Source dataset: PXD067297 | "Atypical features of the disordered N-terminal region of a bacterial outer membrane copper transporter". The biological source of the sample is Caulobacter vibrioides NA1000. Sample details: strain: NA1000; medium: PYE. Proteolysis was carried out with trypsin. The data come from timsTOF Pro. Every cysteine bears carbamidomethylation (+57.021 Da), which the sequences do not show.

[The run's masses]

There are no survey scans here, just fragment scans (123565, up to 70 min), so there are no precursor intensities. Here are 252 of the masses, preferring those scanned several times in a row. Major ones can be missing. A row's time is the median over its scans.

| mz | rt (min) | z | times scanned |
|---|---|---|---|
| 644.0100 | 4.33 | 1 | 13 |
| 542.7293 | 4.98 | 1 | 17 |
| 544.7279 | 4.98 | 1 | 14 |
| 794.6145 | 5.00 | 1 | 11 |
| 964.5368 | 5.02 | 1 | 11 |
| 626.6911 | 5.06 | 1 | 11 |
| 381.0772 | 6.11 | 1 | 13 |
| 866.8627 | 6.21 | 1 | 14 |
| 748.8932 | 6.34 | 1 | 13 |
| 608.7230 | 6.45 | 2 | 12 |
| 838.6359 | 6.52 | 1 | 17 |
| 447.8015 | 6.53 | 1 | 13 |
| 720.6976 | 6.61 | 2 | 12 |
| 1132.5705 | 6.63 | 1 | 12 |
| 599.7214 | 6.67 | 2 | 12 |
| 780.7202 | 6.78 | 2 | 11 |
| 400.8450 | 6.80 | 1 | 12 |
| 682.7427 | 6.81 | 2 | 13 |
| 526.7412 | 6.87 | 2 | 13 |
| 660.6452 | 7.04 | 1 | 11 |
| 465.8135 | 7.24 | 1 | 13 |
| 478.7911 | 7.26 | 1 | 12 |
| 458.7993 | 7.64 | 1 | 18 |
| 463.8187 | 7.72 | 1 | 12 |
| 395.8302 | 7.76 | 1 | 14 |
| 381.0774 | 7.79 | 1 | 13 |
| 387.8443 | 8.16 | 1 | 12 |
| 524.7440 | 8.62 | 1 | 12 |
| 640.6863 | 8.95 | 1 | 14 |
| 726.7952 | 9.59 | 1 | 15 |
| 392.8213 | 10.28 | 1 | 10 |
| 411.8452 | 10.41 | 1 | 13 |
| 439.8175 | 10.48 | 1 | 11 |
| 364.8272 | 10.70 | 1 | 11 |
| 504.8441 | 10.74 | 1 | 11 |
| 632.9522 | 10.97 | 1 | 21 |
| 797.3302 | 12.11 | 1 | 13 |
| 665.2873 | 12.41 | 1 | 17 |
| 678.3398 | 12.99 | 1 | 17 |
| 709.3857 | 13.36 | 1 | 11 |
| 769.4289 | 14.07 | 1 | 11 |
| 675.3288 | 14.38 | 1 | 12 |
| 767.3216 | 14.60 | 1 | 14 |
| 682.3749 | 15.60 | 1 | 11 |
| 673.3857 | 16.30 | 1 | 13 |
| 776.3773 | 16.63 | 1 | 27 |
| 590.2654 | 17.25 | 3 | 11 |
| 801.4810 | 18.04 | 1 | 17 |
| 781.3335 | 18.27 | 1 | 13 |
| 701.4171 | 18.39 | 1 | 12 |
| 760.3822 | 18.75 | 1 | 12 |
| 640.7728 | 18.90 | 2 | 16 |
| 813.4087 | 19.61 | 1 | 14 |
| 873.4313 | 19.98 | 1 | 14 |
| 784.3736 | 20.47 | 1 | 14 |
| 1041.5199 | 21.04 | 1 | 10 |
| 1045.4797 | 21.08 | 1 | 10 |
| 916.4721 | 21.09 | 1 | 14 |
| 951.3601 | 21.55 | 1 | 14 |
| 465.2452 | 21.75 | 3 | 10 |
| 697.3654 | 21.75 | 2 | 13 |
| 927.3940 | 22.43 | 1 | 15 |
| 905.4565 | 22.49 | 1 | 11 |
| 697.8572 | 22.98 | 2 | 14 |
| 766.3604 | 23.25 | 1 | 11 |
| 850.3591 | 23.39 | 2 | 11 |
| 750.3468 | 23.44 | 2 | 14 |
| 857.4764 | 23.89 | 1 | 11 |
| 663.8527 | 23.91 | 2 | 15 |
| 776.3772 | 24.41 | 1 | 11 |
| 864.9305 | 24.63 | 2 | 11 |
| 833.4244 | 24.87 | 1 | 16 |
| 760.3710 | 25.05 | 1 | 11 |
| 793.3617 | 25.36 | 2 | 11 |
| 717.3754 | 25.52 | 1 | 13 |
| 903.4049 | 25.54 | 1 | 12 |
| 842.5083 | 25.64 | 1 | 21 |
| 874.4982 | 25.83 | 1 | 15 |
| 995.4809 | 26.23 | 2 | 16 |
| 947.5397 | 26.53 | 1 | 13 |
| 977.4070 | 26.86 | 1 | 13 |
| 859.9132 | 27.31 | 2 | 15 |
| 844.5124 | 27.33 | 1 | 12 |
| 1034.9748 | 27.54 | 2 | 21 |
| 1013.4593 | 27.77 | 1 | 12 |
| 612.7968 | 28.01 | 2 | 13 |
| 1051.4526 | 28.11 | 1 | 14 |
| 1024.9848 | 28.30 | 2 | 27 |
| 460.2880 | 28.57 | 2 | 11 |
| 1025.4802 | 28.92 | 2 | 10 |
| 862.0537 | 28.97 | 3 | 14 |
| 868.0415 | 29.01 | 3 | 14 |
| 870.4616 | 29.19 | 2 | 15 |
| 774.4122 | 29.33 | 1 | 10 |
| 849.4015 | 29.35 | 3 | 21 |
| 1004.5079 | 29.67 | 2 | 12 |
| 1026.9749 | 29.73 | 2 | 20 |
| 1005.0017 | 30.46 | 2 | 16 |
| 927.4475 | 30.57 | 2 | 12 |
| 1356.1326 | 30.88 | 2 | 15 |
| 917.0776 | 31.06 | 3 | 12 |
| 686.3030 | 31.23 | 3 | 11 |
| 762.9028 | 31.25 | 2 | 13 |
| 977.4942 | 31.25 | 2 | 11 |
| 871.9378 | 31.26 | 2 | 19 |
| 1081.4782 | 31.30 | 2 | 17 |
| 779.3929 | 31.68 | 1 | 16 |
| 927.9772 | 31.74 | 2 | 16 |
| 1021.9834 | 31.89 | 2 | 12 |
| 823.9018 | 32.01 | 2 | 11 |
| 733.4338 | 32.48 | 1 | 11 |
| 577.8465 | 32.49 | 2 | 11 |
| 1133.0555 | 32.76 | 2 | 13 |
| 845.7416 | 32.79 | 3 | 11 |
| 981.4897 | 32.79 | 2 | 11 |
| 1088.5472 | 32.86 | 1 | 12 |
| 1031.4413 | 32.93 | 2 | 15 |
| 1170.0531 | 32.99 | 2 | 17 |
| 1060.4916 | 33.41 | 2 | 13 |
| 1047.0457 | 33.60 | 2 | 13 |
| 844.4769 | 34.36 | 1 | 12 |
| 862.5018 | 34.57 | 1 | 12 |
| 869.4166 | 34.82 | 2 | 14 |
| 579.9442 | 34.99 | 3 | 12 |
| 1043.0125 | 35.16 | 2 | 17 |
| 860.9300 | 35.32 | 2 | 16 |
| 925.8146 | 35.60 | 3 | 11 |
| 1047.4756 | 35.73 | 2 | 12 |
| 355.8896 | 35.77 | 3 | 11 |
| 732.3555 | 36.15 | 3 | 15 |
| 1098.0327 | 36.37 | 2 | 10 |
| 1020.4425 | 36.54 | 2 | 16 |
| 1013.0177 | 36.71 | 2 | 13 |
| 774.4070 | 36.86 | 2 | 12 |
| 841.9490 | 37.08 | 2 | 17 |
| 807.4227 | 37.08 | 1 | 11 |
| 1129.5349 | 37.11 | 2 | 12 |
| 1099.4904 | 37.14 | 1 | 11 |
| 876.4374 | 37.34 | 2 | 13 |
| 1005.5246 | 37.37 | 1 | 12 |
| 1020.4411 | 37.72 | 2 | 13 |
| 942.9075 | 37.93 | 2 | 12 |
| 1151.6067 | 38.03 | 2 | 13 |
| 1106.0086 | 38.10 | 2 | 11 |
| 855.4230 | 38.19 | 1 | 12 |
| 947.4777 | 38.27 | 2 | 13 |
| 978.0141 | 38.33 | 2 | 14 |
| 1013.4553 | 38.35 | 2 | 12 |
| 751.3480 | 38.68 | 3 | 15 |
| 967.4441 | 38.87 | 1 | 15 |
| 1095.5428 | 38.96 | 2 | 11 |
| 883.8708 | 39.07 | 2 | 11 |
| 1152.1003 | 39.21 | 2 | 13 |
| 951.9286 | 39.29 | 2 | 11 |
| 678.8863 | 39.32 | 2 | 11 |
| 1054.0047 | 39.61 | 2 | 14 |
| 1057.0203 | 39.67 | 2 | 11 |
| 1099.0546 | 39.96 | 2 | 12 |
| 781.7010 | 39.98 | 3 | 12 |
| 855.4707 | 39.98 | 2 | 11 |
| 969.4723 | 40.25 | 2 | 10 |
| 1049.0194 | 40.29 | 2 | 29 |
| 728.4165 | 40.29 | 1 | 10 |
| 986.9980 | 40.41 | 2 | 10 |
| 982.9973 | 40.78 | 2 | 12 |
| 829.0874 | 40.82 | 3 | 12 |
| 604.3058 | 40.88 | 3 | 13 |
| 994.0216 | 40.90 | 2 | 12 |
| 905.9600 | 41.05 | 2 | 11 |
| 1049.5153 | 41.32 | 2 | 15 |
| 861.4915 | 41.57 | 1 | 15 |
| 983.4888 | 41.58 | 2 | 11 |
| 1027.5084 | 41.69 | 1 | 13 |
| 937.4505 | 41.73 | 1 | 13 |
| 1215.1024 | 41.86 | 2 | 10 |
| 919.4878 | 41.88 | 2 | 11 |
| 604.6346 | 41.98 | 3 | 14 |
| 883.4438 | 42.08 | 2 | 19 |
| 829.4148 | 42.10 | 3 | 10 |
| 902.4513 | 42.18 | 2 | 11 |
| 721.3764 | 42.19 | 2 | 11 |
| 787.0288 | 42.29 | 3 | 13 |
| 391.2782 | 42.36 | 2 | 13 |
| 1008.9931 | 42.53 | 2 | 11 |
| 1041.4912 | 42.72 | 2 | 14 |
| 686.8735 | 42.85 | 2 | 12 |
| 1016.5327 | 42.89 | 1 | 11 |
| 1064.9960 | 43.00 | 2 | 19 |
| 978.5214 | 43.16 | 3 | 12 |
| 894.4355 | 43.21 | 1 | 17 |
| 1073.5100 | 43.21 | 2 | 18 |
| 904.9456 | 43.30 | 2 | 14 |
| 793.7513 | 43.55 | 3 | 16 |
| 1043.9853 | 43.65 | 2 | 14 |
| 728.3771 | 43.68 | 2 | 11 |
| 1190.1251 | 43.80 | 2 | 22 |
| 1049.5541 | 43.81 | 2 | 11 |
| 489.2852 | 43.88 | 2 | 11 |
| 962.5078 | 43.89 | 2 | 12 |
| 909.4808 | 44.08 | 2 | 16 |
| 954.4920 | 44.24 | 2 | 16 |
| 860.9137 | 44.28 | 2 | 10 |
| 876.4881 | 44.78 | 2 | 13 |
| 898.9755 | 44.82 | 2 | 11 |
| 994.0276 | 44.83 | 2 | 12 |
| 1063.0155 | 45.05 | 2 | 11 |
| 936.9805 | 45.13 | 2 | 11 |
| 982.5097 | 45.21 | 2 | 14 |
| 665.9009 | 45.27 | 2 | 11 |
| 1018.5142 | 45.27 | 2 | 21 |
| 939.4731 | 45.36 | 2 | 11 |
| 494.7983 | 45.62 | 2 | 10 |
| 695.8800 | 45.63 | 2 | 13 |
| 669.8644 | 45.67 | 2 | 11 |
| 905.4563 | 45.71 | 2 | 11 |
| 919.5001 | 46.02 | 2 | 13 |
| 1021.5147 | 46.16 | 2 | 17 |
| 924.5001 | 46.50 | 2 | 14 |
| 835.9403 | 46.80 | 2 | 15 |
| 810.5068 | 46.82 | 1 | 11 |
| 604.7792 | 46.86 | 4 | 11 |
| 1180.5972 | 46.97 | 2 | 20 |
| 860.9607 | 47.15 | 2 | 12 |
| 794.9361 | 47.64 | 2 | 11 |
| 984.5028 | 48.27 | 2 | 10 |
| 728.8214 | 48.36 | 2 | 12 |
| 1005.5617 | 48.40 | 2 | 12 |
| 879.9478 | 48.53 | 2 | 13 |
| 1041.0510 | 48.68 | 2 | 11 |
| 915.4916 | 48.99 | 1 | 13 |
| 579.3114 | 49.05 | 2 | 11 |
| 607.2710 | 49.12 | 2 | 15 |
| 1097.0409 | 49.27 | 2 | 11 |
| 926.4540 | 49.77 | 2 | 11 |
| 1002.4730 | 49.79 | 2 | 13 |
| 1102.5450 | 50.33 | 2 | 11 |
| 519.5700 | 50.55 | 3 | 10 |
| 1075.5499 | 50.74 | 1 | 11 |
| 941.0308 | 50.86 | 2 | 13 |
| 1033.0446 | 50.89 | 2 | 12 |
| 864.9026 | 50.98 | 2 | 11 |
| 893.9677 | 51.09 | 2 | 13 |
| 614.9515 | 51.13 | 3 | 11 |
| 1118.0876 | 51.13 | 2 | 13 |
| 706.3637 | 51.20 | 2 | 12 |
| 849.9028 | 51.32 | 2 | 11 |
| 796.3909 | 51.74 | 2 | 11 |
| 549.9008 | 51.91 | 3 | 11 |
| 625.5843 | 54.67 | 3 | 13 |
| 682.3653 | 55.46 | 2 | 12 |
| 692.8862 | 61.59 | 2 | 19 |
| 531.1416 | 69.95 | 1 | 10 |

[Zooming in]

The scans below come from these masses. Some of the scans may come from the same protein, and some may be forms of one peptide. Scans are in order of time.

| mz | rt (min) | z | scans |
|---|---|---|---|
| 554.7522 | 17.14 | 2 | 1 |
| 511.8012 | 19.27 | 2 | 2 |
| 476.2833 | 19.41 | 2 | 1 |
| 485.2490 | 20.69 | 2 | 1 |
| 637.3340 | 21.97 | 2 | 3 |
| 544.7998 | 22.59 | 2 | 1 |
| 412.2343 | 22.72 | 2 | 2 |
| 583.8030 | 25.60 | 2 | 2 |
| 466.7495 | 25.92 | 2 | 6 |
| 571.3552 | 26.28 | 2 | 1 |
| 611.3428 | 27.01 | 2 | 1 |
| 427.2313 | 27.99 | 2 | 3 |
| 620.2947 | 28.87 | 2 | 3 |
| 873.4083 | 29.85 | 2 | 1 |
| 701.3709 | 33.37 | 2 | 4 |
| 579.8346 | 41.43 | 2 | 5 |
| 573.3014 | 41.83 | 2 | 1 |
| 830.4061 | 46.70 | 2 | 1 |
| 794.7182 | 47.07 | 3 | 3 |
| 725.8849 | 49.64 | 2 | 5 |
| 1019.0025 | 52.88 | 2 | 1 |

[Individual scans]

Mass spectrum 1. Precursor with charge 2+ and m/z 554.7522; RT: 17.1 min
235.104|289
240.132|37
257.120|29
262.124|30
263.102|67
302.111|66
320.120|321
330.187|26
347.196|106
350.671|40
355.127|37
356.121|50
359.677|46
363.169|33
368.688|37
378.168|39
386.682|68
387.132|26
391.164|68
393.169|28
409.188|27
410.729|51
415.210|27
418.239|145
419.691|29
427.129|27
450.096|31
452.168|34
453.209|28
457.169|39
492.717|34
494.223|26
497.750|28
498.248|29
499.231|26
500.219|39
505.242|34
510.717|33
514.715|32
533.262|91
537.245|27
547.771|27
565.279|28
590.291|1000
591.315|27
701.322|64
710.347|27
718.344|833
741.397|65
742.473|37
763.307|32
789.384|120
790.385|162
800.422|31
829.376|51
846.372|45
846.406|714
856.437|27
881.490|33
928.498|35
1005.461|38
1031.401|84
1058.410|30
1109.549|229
Likeliest peptide: DFGAQGDAATR - 99%
What each peak is: {"y6": 590.291, "y7": 718.344, "y9": 846.406, "b3": 320.120, "a2": 235.104, "y4": 418.239, "y8": 789.384, "y5": 533.262, "y8-NH3^2+": 386.682, "b4": 391.164, "b2": 263.102, "b3-H2O": 302.111, "y7-NH3": 701.322, "y9-NH3": 829.376, "y7^2+": 359.677, "y7-H2O^2+": 350.671}

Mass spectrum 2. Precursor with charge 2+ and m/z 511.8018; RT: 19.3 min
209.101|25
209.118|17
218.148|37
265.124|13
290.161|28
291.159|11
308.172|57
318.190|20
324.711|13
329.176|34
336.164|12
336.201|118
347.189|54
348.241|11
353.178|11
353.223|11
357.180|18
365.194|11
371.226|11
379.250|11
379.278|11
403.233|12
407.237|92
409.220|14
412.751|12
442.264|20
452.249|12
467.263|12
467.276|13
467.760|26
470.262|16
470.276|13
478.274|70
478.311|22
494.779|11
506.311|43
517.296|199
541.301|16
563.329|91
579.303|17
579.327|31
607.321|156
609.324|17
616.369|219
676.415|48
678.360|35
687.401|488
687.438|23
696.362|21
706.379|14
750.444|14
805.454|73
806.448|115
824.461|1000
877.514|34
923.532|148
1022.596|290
Likeliest peptide: VVHAVGIEAK - 99%
What each peak is: {"y8": 824.461, "y7": 687.401, "parent": 1022.596, "y6": 616.369, "y5": 517.296, "y9": 923.532, "b3": 336.201, "y8-H2O": 806.448, "b4": 407.237, "b6": 563.329, "b8": 805.454, "internal VHA": 308.172, "y3": 347.189, "b7": 676.415, "b5": 506.311, "y2": 218.148, "y3-H2O": 329.176, "internal HA": 209.101, "a5": 478.311, "b3-H2O": 318.190, "y4-H2O": 442.264, "b8^2+": 403.233, "internal HAVG": 365.194}

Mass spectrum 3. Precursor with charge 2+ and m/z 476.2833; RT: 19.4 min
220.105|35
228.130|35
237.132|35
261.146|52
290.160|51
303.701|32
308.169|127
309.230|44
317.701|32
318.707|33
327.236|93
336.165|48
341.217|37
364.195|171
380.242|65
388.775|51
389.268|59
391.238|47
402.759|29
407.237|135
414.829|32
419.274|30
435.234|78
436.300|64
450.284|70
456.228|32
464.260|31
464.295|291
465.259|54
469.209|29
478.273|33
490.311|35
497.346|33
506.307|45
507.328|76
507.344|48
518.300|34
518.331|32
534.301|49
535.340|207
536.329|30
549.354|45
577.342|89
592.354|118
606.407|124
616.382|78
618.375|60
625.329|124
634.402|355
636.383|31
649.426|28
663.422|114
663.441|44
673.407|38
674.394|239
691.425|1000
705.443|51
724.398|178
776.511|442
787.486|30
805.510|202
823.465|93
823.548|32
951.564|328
Likeliest peptide: KVVHAVGIE - 99%
What each peak is: {"b7": 691.425, "b6": 634.402, "parent": 951.564, "b4": 464.295, "b7-NH3": 674.394, "b5": 535.340, "y7": 724.398, "internal VVHA": 407.237, "internal VHA": 308.169, "a6": 606.407, "y6": 625.329, "b3": 327.236, "y8": 823.465, "b6-H2O": 616.382, "a4": 436.300, "y2": 261.146, "b3-H2O": 309.230, "b7-H2O": 673.407, "internal AVGI": 341.217, "internal VH": 237.132, "b5-NH3": 518.300, "b6^2+": 317.701, "b8-NH3": 787.486, "b8^2+": 402.759}

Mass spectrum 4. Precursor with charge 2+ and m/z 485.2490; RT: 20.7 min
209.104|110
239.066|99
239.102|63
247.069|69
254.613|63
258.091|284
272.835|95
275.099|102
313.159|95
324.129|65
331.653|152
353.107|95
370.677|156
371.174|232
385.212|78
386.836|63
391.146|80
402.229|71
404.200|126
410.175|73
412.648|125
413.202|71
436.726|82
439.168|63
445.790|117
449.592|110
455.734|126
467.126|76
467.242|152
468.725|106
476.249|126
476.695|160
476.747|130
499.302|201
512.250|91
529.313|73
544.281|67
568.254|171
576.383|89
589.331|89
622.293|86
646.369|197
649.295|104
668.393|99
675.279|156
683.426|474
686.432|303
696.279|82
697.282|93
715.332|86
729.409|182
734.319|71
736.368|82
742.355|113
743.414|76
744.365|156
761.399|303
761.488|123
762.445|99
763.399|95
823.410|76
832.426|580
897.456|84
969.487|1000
Likeliest peptide: HADMLINR - 90%
What each peak is: {"parent": 969.487, "y7": 832.426, "y6": 761.399, "y5": 646.369, "b5": 568.254, "y6-NH3": 744.365, "parent-H2O^2+ iso1": 476.747, "parent-H2O^2+": 476.249, "b2": 209.104, "y3-NH3": 385.212, "b3": 324.129}

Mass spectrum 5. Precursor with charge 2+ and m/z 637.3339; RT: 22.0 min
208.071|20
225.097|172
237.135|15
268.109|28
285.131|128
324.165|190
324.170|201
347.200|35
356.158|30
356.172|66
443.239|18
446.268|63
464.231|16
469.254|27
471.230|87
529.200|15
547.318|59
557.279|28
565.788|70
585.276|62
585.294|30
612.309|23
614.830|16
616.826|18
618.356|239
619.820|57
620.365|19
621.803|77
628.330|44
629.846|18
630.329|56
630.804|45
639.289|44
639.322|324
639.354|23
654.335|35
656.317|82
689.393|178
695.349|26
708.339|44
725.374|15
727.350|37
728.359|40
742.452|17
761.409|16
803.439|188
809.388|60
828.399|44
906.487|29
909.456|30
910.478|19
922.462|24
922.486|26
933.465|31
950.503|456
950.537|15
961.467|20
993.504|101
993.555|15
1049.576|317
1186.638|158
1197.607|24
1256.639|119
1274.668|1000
Likeliest peptide: SHVFNAATVATR - 99%
What each peak is: {"y9": 950.503, "y10": 1049.576, "y6": 618.356, "b3": 324.165, "y8": 803.439, "y7": 689.393, "b2": 225.097, "y11": 1186.638, "b4": 471.230, "b6": 656.317, "y4": 446.268, "b5": 585.276, "y5": 547.318, "parent-H2O^2+": 628.330, "b6-NH3": 639.289, "b8": 828.399, "b7": 727.350, "y3": 347.200, "y9-NH3": 933.465, "b9-H2O": 909.456, "a5": 557.279, "a4": 443.239, "b9^2+": 464.231, "internal HV": 237.135}

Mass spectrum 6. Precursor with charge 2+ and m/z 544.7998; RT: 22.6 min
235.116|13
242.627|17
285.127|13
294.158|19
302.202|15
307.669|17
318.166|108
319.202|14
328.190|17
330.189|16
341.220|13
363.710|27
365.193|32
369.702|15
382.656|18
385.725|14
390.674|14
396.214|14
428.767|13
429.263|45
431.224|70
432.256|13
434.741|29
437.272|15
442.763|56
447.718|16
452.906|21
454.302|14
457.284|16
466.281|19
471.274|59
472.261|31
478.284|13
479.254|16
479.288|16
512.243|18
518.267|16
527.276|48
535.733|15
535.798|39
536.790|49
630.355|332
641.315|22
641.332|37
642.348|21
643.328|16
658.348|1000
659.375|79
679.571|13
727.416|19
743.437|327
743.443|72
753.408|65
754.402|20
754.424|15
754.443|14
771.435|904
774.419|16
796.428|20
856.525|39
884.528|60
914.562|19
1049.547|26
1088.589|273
Likeliest peptide: RHHNLLIGE - 95%
What each peak is: {"b5": 658.348, "b6": 771.435, "a5": 630.355, "parent": 1088.589, "y3": 318.166, "a6": 743.443, "b3": 431.224, "b7": 884.528, "b8^2+": 471.274, "b7^2+": 442.763, "a7": 856.525, "parent-H2O^2+": 535.798, "b5-NH3": 641.332, "internal HNL": 365.193, "b6-NH3": 754.402, "internal NLLI": 454.302, "internal NLL": 341.220}

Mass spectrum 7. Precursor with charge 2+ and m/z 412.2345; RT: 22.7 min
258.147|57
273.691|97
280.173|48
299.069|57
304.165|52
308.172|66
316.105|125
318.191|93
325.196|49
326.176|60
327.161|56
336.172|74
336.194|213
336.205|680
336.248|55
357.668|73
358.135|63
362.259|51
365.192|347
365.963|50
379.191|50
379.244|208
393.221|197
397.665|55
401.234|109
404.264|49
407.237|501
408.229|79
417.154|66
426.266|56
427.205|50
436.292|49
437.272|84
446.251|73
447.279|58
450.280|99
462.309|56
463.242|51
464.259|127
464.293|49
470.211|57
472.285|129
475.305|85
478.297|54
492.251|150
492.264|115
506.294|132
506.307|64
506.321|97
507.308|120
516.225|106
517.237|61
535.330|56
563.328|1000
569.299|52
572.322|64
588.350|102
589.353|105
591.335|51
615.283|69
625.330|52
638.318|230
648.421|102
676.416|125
Against scan 3, this peptide measures about 128.10 Da lighter. Shared peaks include scan 3's y6. Shifted by that mass: that scan's b4 to 336.205 (b3 here), b5 to 407.237 (b4 here), b6 to 506.307 (b5 here), b7 to 563.328 (b6 here).
Likeliest peptide: VVHAVGIE - 99%
What each peak is: {"b6": 563.328, "b3": 336.205, "b4": 407.237, "internal HAVG": 365.192, "a4": 379.244, "b7": 676.416, "a7": 648.421, "b3-H2O": 318.191, "internal VHA": 308.172, "b5": 506.307, "a6": 535.330, "y6-H2O^2+": 304.165, "y6": 625.330}

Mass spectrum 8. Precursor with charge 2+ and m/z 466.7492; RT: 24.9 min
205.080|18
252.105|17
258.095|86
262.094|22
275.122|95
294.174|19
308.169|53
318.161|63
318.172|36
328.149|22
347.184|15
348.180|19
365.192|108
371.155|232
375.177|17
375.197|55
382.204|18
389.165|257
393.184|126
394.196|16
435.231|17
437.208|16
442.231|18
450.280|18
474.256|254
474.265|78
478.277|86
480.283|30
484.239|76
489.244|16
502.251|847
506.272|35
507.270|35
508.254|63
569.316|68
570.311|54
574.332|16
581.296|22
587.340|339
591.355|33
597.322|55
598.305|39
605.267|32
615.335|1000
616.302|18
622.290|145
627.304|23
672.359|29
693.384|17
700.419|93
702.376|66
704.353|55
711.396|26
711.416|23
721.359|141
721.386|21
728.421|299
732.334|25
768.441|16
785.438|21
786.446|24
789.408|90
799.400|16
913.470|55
Relative to scan 6, this peptide measures about 156.10 Da lighter. Shared peaks include that scan's y3. Moved by the same mass: scan 6's b3 to 275.122 (b2 here), b5 to 502.251 (b4 here), b6 to 615.335 (b5 here), b7 to 728.421 (b6 here).
Likeliest peptide: HHNLLIGE - 99%
What each peak is: {"b5": 615.335, "b4": 502.251, "a5": 587.340, "b6": 728.421, "b3": 389.165, "a4": 474.256, "b3-H2O": 371.155, "internal HNL": 365.192, "b2": 275.122, "a6": 700.419, "internal HNLL": 478.277, "b4-H2O": 484.239, "y3": 318.161, "b5-H2O": 597.322, "b5^2+": 308.169, "b5-NH3": 598.305, "b6-NH3": 711.396, "b7": 785.438, "y2": 205.080, "internal HN": 252.105}

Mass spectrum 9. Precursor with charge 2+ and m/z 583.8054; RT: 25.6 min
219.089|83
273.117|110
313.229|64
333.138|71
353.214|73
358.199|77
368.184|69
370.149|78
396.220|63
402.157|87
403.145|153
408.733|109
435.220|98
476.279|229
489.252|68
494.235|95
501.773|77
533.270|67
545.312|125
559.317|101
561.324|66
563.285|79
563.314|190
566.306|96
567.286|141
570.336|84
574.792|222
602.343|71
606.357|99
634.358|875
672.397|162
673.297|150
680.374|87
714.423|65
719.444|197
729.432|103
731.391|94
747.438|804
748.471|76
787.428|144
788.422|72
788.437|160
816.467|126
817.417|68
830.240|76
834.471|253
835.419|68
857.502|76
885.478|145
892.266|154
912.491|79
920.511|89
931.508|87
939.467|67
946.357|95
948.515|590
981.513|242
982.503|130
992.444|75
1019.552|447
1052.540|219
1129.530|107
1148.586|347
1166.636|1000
Likeliest peptide: KALYSAISNAE - 99%
What each peak is: {"b6": 634.358, "b7": 747.438, "b9": 948.515, "b10": 1019.552, "b8": 834.471, "b4": 476.279, "parent-H2O^2+": 574.792, "a7": 719.444, "b5": 563.314, "y4-NH3": 403.145, "b8-H2O": 816.467, "b5-H2O": 545.312, "internal SNA": 273.117, "b8-H2O^2+": 408.733, "b7-H2O": 729.432, "a6": 606.357, "y4-H2O": 402.157, "b10-NH3^2+": 501.773, "y3": 333.138, "b3": 313.229}

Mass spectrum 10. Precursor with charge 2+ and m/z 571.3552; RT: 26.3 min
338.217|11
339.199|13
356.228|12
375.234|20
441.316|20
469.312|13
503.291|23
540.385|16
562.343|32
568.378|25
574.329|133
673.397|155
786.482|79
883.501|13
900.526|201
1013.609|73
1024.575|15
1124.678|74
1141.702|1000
Likeliest peptide: KLNLVAQSIR - 99%
What each peak is: {"parent": 1141.702, "y8": 900.526, "y6": 673.397, "y5": 574.329, "y7": 786.482, "y9": 1013.609, "b5": 568.378, "y4": 503.291, "a4": 441.316, "y3": 375.234, "a5": 540.385, "b3-NH3": 339.199, "y8-NH3": 883.501, "b4": 469.312, "b3": 356.228, "b3-H2O": 338.217}

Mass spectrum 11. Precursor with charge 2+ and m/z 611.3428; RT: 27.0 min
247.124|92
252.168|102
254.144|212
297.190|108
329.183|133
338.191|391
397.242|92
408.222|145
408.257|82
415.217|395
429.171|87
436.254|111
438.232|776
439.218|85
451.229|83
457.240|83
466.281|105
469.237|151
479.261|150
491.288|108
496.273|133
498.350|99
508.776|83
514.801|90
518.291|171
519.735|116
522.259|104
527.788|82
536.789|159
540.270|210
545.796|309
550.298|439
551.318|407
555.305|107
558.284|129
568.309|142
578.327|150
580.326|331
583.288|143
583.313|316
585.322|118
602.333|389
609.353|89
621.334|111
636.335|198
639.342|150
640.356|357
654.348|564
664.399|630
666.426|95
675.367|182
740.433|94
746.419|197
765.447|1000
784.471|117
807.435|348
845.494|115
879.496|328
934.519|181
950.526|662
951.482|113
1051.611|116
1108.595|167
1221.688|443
Likeliest peptide: LGTANTLIYQK - 99%
What each peak is: {"y6": 765.447, "y3": 438.232, "y8": 950.526, "y5": 664.399, "b7-NH3": 654.348, "y4": 551.318, "parent-H2O^2+": 602.333, "y7": 879.496, "y10-H2O^2+": 545.796, "b6-H2O": 540.270, "y10": 1108.595, "internal NTL": 329.183, "b6": 558.284, "internal TLIY": 491.288, "b5": 457.240}

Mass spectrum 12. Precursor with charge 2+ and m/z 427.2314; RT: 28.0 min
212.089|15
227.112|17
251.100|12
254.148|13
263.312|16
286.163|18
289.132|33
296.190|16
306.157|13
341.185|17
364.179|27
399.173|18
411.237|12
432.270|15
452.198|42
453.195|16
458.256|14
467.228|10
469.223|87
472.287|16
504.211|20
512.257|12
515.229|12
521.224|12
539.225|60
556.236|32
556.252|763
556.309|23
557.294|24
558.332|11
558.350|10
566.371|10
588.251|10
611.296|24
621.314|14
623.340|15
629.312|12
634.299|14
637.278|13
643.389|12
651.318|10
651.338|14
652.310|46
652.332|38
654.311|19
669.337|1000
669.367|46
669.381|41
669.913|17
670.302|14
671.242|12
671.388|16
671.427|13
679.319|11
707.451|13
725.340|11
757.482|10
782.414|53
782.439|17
Likeliest peptide: AIISYMR - 99%
What each peak is: {"y5": 669.337, "y4": 556.252, "y3": 469.223, "y4-NH3": 539.225, "y6": 782.414, "y5-NH3": 652.310, "y3-NH3": 452.198, "y2-NH3": 289.132, "y5-H2O": 651.338, "y2": 306.157, "internal SY": 251.100}

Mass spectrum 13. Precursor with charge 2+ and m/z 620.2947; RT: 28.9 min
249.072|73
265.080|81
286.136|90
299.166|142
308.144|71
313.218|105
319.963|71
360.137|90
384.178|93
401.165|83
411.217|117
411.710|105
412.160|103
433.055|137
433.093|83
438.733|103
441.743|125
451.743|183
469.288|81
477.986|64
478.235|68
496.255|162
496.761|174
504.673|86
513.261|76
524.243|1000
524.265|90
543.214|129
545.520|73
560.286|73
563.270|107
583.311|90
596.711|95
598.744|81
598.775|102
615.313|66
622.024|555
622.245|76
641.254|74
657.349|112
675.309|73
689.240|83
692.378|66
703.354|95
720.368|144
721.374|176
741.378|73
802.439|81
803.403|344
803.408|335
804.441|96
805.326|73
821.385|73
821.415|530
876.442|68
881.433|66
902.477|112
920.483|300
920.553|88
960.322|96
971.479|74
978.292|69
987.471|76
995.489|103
Likeliest peptide: DHTGLPVTVADD - 85%
What each peak is: {"b5": 524.243, "b8": 821.415, "b8-H2O": 803.403, "b9": 920.483, "b9-H2O^2+": 451.743, "a5": 496.255, "b7": 720.368, "b9-H2O": 902.477, "internal PVTVAD": 583.311, "y4-H2O": 401.165, "y2": 249.072}

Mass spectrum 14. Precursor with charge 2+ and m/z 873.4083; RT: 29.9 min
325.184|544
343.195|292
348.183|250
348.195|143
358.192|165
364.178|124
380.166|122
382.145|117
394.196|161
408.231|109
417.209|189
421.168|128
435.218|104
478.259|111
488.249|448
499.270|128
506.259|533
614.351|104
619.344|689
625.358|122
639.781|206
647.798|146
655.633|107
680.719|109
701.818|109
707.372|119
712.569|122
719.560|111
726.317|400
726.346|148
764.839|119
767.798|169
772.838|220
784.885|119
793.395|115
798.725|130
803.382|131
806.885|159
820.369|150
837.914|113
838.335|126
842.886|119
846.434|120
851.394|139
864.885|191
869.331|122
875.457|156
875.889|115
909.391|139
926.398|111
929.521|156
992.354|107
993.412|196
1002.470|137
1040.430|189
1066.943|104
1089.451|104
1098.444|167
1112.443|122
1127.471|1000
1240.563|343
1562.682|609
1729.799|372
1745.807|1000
Likeliest peptide: ALYSAISNAENNHNLD - 99%
What each peak is: {"y10": 1127.471, "parent": 1745.807, "b6": 619.344, "b5": 506.259, "b5-H2O": 488.249, "y6": 726.317, "y11": 1240.563, "y14-NH3^2+": 772.838, "parent-NH3^2+": 864.885, "b4-H2O": 417.209, "y9": 1040.430, "b15^2+": 806.885, "y12-NH3^2+": 647.798, "b3": 348.195, "b10-H2O": 1002.470, "b8-NH3": 803.382, "y7-NH3": 838.335, "y8": 926.398, "b4": 435.218}

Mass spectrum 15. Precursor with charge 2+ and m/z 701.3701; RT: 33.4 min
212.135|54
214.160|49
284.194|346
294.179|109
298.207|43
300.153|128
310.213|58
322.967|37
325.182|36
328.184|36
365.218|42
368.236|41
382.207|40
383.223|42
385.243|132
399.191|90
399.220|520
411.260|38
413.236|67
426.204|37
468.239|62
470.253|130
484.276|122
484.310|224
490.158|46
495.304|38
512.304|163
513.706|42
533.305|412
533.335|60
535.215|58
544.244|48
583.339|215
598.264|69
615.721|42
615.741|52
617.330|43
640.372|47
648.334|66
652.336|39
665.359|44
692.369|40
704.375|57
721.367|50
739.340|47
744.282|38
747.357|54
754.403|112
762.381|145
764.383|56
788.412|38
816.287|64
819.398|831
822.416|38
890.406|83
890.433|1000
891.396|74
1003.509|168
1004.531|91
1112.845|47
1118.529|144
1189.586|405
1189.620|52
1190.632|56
Likeliest peptide: VLADIAGNDPAAFK - 99%
What each peak is: {"y9": 890.433, "y8": 819.398, "b4": 399.220, "y5": 533.305, "y12": 1189.586, "b3": 284.194, "a5": 484.310, "b6": 583.339, "y10": 1003.509, "b5": 512.304, "y7": 762.381, "y11": 1118.529, "internal LAD": 300.153, "b8": 754.403, "y2": 294.179, "internal LADI": 413.236, "y6": 648.334, "b7": 640.372, "y3": 365.218, "parent-H2O^2+": 692.369}

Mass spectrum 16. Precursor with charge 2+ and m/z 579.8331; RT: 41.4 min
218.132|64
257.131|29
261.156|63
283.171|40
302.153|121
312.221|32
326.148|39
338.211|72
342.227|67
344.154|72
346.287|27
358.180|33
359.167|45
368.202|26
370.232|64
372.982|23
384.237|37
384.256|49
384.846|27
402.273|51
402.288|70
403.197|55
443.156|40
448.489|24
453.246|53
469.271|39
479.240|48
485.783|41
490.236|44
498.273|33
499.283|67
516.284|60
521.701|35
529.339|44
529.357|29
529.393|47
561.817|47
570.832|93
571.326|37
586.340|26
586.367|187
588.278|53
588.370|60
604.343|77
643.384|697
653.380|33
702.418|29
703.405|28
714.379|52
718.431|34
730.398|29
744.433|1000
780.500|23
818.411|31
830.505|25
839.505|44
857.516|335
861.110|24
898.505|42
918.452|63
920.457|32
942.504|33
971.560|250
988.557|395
Likeliest peptide: GIMLTGGGALLR - 99%
What each peak is: {"y8": 744.433, "y7": 643.384, "y10": 988.557, "y9": 857.516, "y6": 586.367, "b3": 302.153, "parent-H2O^2+": 570.832, "b5": 516.284, "internal MLTG": 403.197, "y3-NH3": 384.256, "y9-H2O": 839.505, "y5": 529.339, "y10-H2O^2+": 485.783, "parent-NH3^2+": 571.326, "b5-H2O": 498.273}

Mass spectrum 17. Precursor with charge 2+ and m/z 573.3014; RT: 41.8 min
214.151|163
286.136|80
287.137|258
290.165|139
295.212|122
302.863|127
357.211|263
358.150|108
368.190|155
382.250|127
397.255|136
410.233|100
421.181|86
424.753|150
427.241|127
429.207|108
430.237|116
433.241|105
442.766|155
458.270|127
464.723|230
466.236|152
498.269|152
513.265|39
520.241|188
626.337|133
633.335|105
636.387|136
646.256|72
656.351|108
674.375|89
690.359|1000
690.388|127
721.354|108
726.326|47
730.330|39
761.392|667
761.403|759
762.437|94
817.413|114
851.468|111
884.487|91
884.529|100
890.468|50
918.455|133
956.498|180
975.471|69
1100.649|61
Likeliest peptide: GLDVAGIVMDR - 99%
What each peak is: {"y6": 690.359, "y7": 761.403, "b7": 626.337, "y5": 633.335, "y3": 421.181, "b3": 286.136, "y9": 975.471, "b6": 513.265}

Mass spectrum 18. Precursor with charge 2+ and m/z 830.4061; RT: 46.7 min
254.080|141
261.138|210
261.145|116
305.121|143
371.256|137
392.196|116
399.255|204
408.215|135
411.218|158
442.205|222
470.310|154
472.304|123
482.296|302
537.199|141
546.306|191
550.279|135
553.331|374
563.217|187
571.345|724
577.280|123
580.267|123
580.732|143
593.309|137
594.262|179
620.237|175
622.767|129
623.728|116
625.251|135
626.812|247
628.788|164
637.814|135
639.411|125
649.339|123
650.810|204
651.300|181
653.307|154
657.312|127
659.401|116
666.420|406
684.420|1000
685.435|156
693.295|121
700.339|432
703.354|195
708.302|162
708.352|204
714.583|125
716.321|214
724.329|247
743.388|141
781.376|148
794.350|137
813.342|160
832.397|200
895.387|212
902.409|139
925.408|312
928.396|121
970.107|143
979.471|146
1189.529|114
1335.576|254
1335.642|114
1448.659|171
Likeliest peptide: no confident match

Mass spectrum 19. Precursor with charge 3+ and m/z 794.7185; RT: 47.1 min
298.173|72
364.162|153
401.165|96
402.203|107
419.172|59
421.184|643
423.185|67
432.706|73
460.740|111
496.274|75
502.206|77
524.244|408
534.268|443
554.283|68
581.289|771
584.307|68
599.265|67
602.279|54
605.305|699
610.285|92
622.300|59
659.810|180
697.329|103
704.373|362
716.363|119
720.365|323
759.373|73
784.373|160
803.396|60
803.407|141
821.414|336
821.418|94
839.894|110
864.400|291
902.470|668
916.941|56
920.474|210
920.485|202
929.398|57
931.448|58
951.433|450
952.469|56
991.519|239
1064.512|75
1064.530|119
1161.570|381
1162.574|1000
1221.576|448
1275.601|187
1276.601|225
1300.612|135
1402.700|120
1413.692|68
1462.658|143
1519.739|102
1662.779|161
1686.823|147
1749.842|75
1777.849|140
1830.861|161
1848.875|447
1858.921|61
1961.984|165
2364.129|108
Against scan 13, the neutral mass is about 1142.56 Da heavier. The peaks in common include that scan's b5, b7, b8 and b9.
Likeliest peptide: DHTGLPVTVADDPLSCVALGCGK - 99%
What each peak is: {"y11^2+": 581.289, "y6": 605.305, "b9-H2O": 902.470, "y4": 421.184, "y9": 951.433, "b12": 1221.576, "b18": 1848.875, "y5": 534.268, "b5": 524.244, "y11": 1161.570, "y7": 704.373, "b8": 821.414, "b7": 720.365, "y8": 864.400, "b10": 991.519, "y12": 1276.601, "b9": 920.485, "b13^2+": 659.810, "b19": 1961.984, "y16": 1662.779, "b18-H2O": 1830.861, "y3": 364.162, "y14": 1462.658, "b8-H2O": 803.407, "b17": 1777.849, "b13-H2O": 1300.612, "y10": 1064.530, "b14^2+": 716.363, "b9^2+": 460.740, "b16^2+": 839.894, "b8-H2O^2+": 402.203, "internal VADD": 401.165, "a17": 1749.842, "y8^2+": 432.706, "internal PVT": 298.173, "b14-H2O": 1413.692, "y18": 1858.921, "b12-H2O^2+": 602.279}

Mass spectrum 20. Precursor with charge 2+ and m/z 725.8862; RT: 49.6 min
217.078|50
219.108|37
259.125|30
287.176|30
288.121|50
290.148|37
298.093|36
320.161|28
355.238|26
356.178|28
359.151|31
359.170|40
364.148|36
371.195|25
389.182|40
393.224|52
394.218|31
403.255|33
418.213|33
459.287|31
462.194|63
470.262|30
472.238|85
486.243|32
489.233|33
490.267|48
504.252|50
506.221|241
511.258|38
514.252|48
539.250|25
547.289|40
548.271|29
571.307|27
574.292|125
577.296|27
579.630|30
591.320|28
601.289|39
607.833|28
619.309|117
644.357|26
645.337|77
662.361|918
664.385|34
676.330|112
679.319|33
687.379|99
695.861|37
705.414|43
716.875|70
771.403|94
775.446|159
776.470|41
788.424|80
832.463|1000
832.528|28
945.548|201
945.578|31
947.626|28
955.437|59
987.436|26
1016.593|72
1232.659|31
Likeliest peptide: AFTDAIGLPTAFAR - 99%
What each peak is: {"y8": 832.463, "y6": 662.361, "b5": 506.221, "y9": 945.548, "y7": 775.446, "b6": 619.309, "b7": 676.330, "b8-H2O": 771.403, "y6-NH3": 645.337, "y10": 1016.593, "parent-H2O^2+": 716.875, "y3": 393.224, "internal TDA": 288.121, "y5-H2O": 547.289, "b6-H2O": 601.289, "internal AFA": 290.148, "internal FTD": 364.148, "y12": 1232.659, "y12-H2O^2+": 607.833, "b3": 320.161, "y6-H2O": 644.357}

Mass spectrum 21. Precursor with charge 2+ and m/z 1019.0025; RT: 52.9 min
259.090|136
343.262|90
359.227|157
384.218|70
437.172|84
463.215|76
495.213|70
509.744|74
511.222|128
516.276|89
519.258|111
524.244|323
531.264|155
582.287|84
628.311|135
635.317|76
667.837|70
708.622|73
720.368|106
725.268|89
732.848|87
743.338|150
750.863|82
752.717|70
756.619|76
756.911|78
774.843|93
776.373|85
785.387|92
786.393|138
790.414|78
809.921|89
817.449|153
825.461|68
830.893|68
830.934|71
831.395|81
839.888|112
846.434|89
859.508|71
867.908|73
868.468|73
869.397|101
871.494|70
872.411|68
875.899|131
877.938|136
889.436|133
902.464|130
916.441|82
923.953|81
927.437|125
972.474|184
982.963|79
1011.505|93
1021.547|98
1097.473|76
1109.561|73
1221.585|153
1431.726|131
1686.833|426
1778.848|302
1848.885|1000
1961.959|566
Against scan 19, this peptide measures about 345.14 Da lighter. Recurring here: scan 19's b5, b7, b12, b16^2+, b18 and b19. Moved by the same mass: that scan's y7 to 359.227 (y4 here), y8 to 519.258 (y5 here).
Likeliest peptide: DHTGLPVTVADDPLSCVALG - 90%
What each peak is: {"b18": 1848.885, "b19": 1961.959, "b5": 524.244, "b19-H2O^2+": 972.474, "y4": 359.227, "b12": 1221.585, "internal PLSCVA": 628.311, "b17^2+": 889.436, "b14": 1431.726, "b9-H2O": 902.464, "b16^2+": 839.888, "y5": 519.258, "b7": 720.368, "b15-H2O^2+": 750.863, "b16-H2O^2+ iso1": 831.395, "b16-H2O^2+": 830.893}

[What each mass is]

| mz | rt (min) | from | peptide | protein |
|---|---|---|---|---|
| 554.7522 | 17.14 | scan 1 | DFGAQGDAATR | Methylmalonyl-CoA mutase beta subunit (A0A0H3C946) |
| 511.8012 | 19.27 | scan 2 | VVHAVGIEAK | mreB |
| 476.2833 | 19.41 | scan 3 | KVVHAVGIE | mreB |
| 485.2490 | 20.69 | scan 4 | HADMLINR | Bacterioferritin (A0A0H3CC54) |
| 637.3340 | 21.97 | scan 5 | SHVFNAATVATR | Methylmalonyl-CoA mutase beta subunit (A0A0H3C946) |
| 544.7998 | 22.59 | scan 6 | RHHNLLIGE | mreB |
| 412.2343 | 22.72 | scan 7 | VVHAVGIE | mreB |
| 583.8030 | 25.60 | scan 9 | KALYSAISNAE | rplV |
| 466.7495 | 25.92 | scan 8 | HHNLLIGE | mreB |
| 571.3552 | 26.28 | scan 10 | KLNLVAQSIR | rplV |
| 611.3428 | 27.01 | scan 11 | LGTANTLIYQK | mreB |
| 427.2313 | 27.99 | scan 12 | AIISYMR | mreB |
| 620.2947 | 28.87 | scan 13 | DHTGLPVTVADD | mreB |
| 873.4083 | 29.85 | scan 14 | ALYSAISNAENNHNLD | rplV |
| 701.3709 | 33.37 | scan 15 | VLADIAGNDPAAFK | rplT |
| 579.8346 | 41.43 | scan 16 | GIMLTGGGALLR | mreB |
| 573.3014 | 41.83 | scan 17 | GLDVAGIVMDR | rplT |
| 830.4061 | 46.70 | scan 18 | not assigned | - |
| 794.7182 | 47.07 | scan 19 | DHTGLPVTVADDPLSCVALGCGK | mreB |
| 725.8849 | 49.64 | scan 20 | AFTDAIGLPTAFAR | Methylmalonyl-CoA mutase beta subunit (A0A0H3C946) |
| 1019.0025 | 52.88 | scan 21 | DHTGLPVTVADDPLSCVALG | mreB |

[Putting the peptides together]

- Scans 1, 5 and 20: 3 peptides of Methylmalonyl-CoA mutase beta subunit (CCNA_02458, A0A0H3C946). These scans cover residues 7-17, 184-195 and 331-344 of its 483 residues.
- Scans 2, 3, 6, 7, 8, 11, 12, 13, 16, 19 and 21: 11 peptides of Cell shape-determining protein MreB (mreB, A0A0H3C7V4). These scans cover residues 17-27, 48-58, 194-209, 289-300 and 308-330 of its 347 residues.
- Scans 9, 10 and 14: 3 peptides of Large ribosomal subunit protein uL22 (rplV, Q9A8U8). These scans cover residues 28-37 and 61-77 of its 126 residues.
- Scans 15 and 17: 2 peptides of Large ribosomal subunit protein bL20 (rplT, B8H308). These scans cover residues 82-92 and 94-107 of its 118 residues.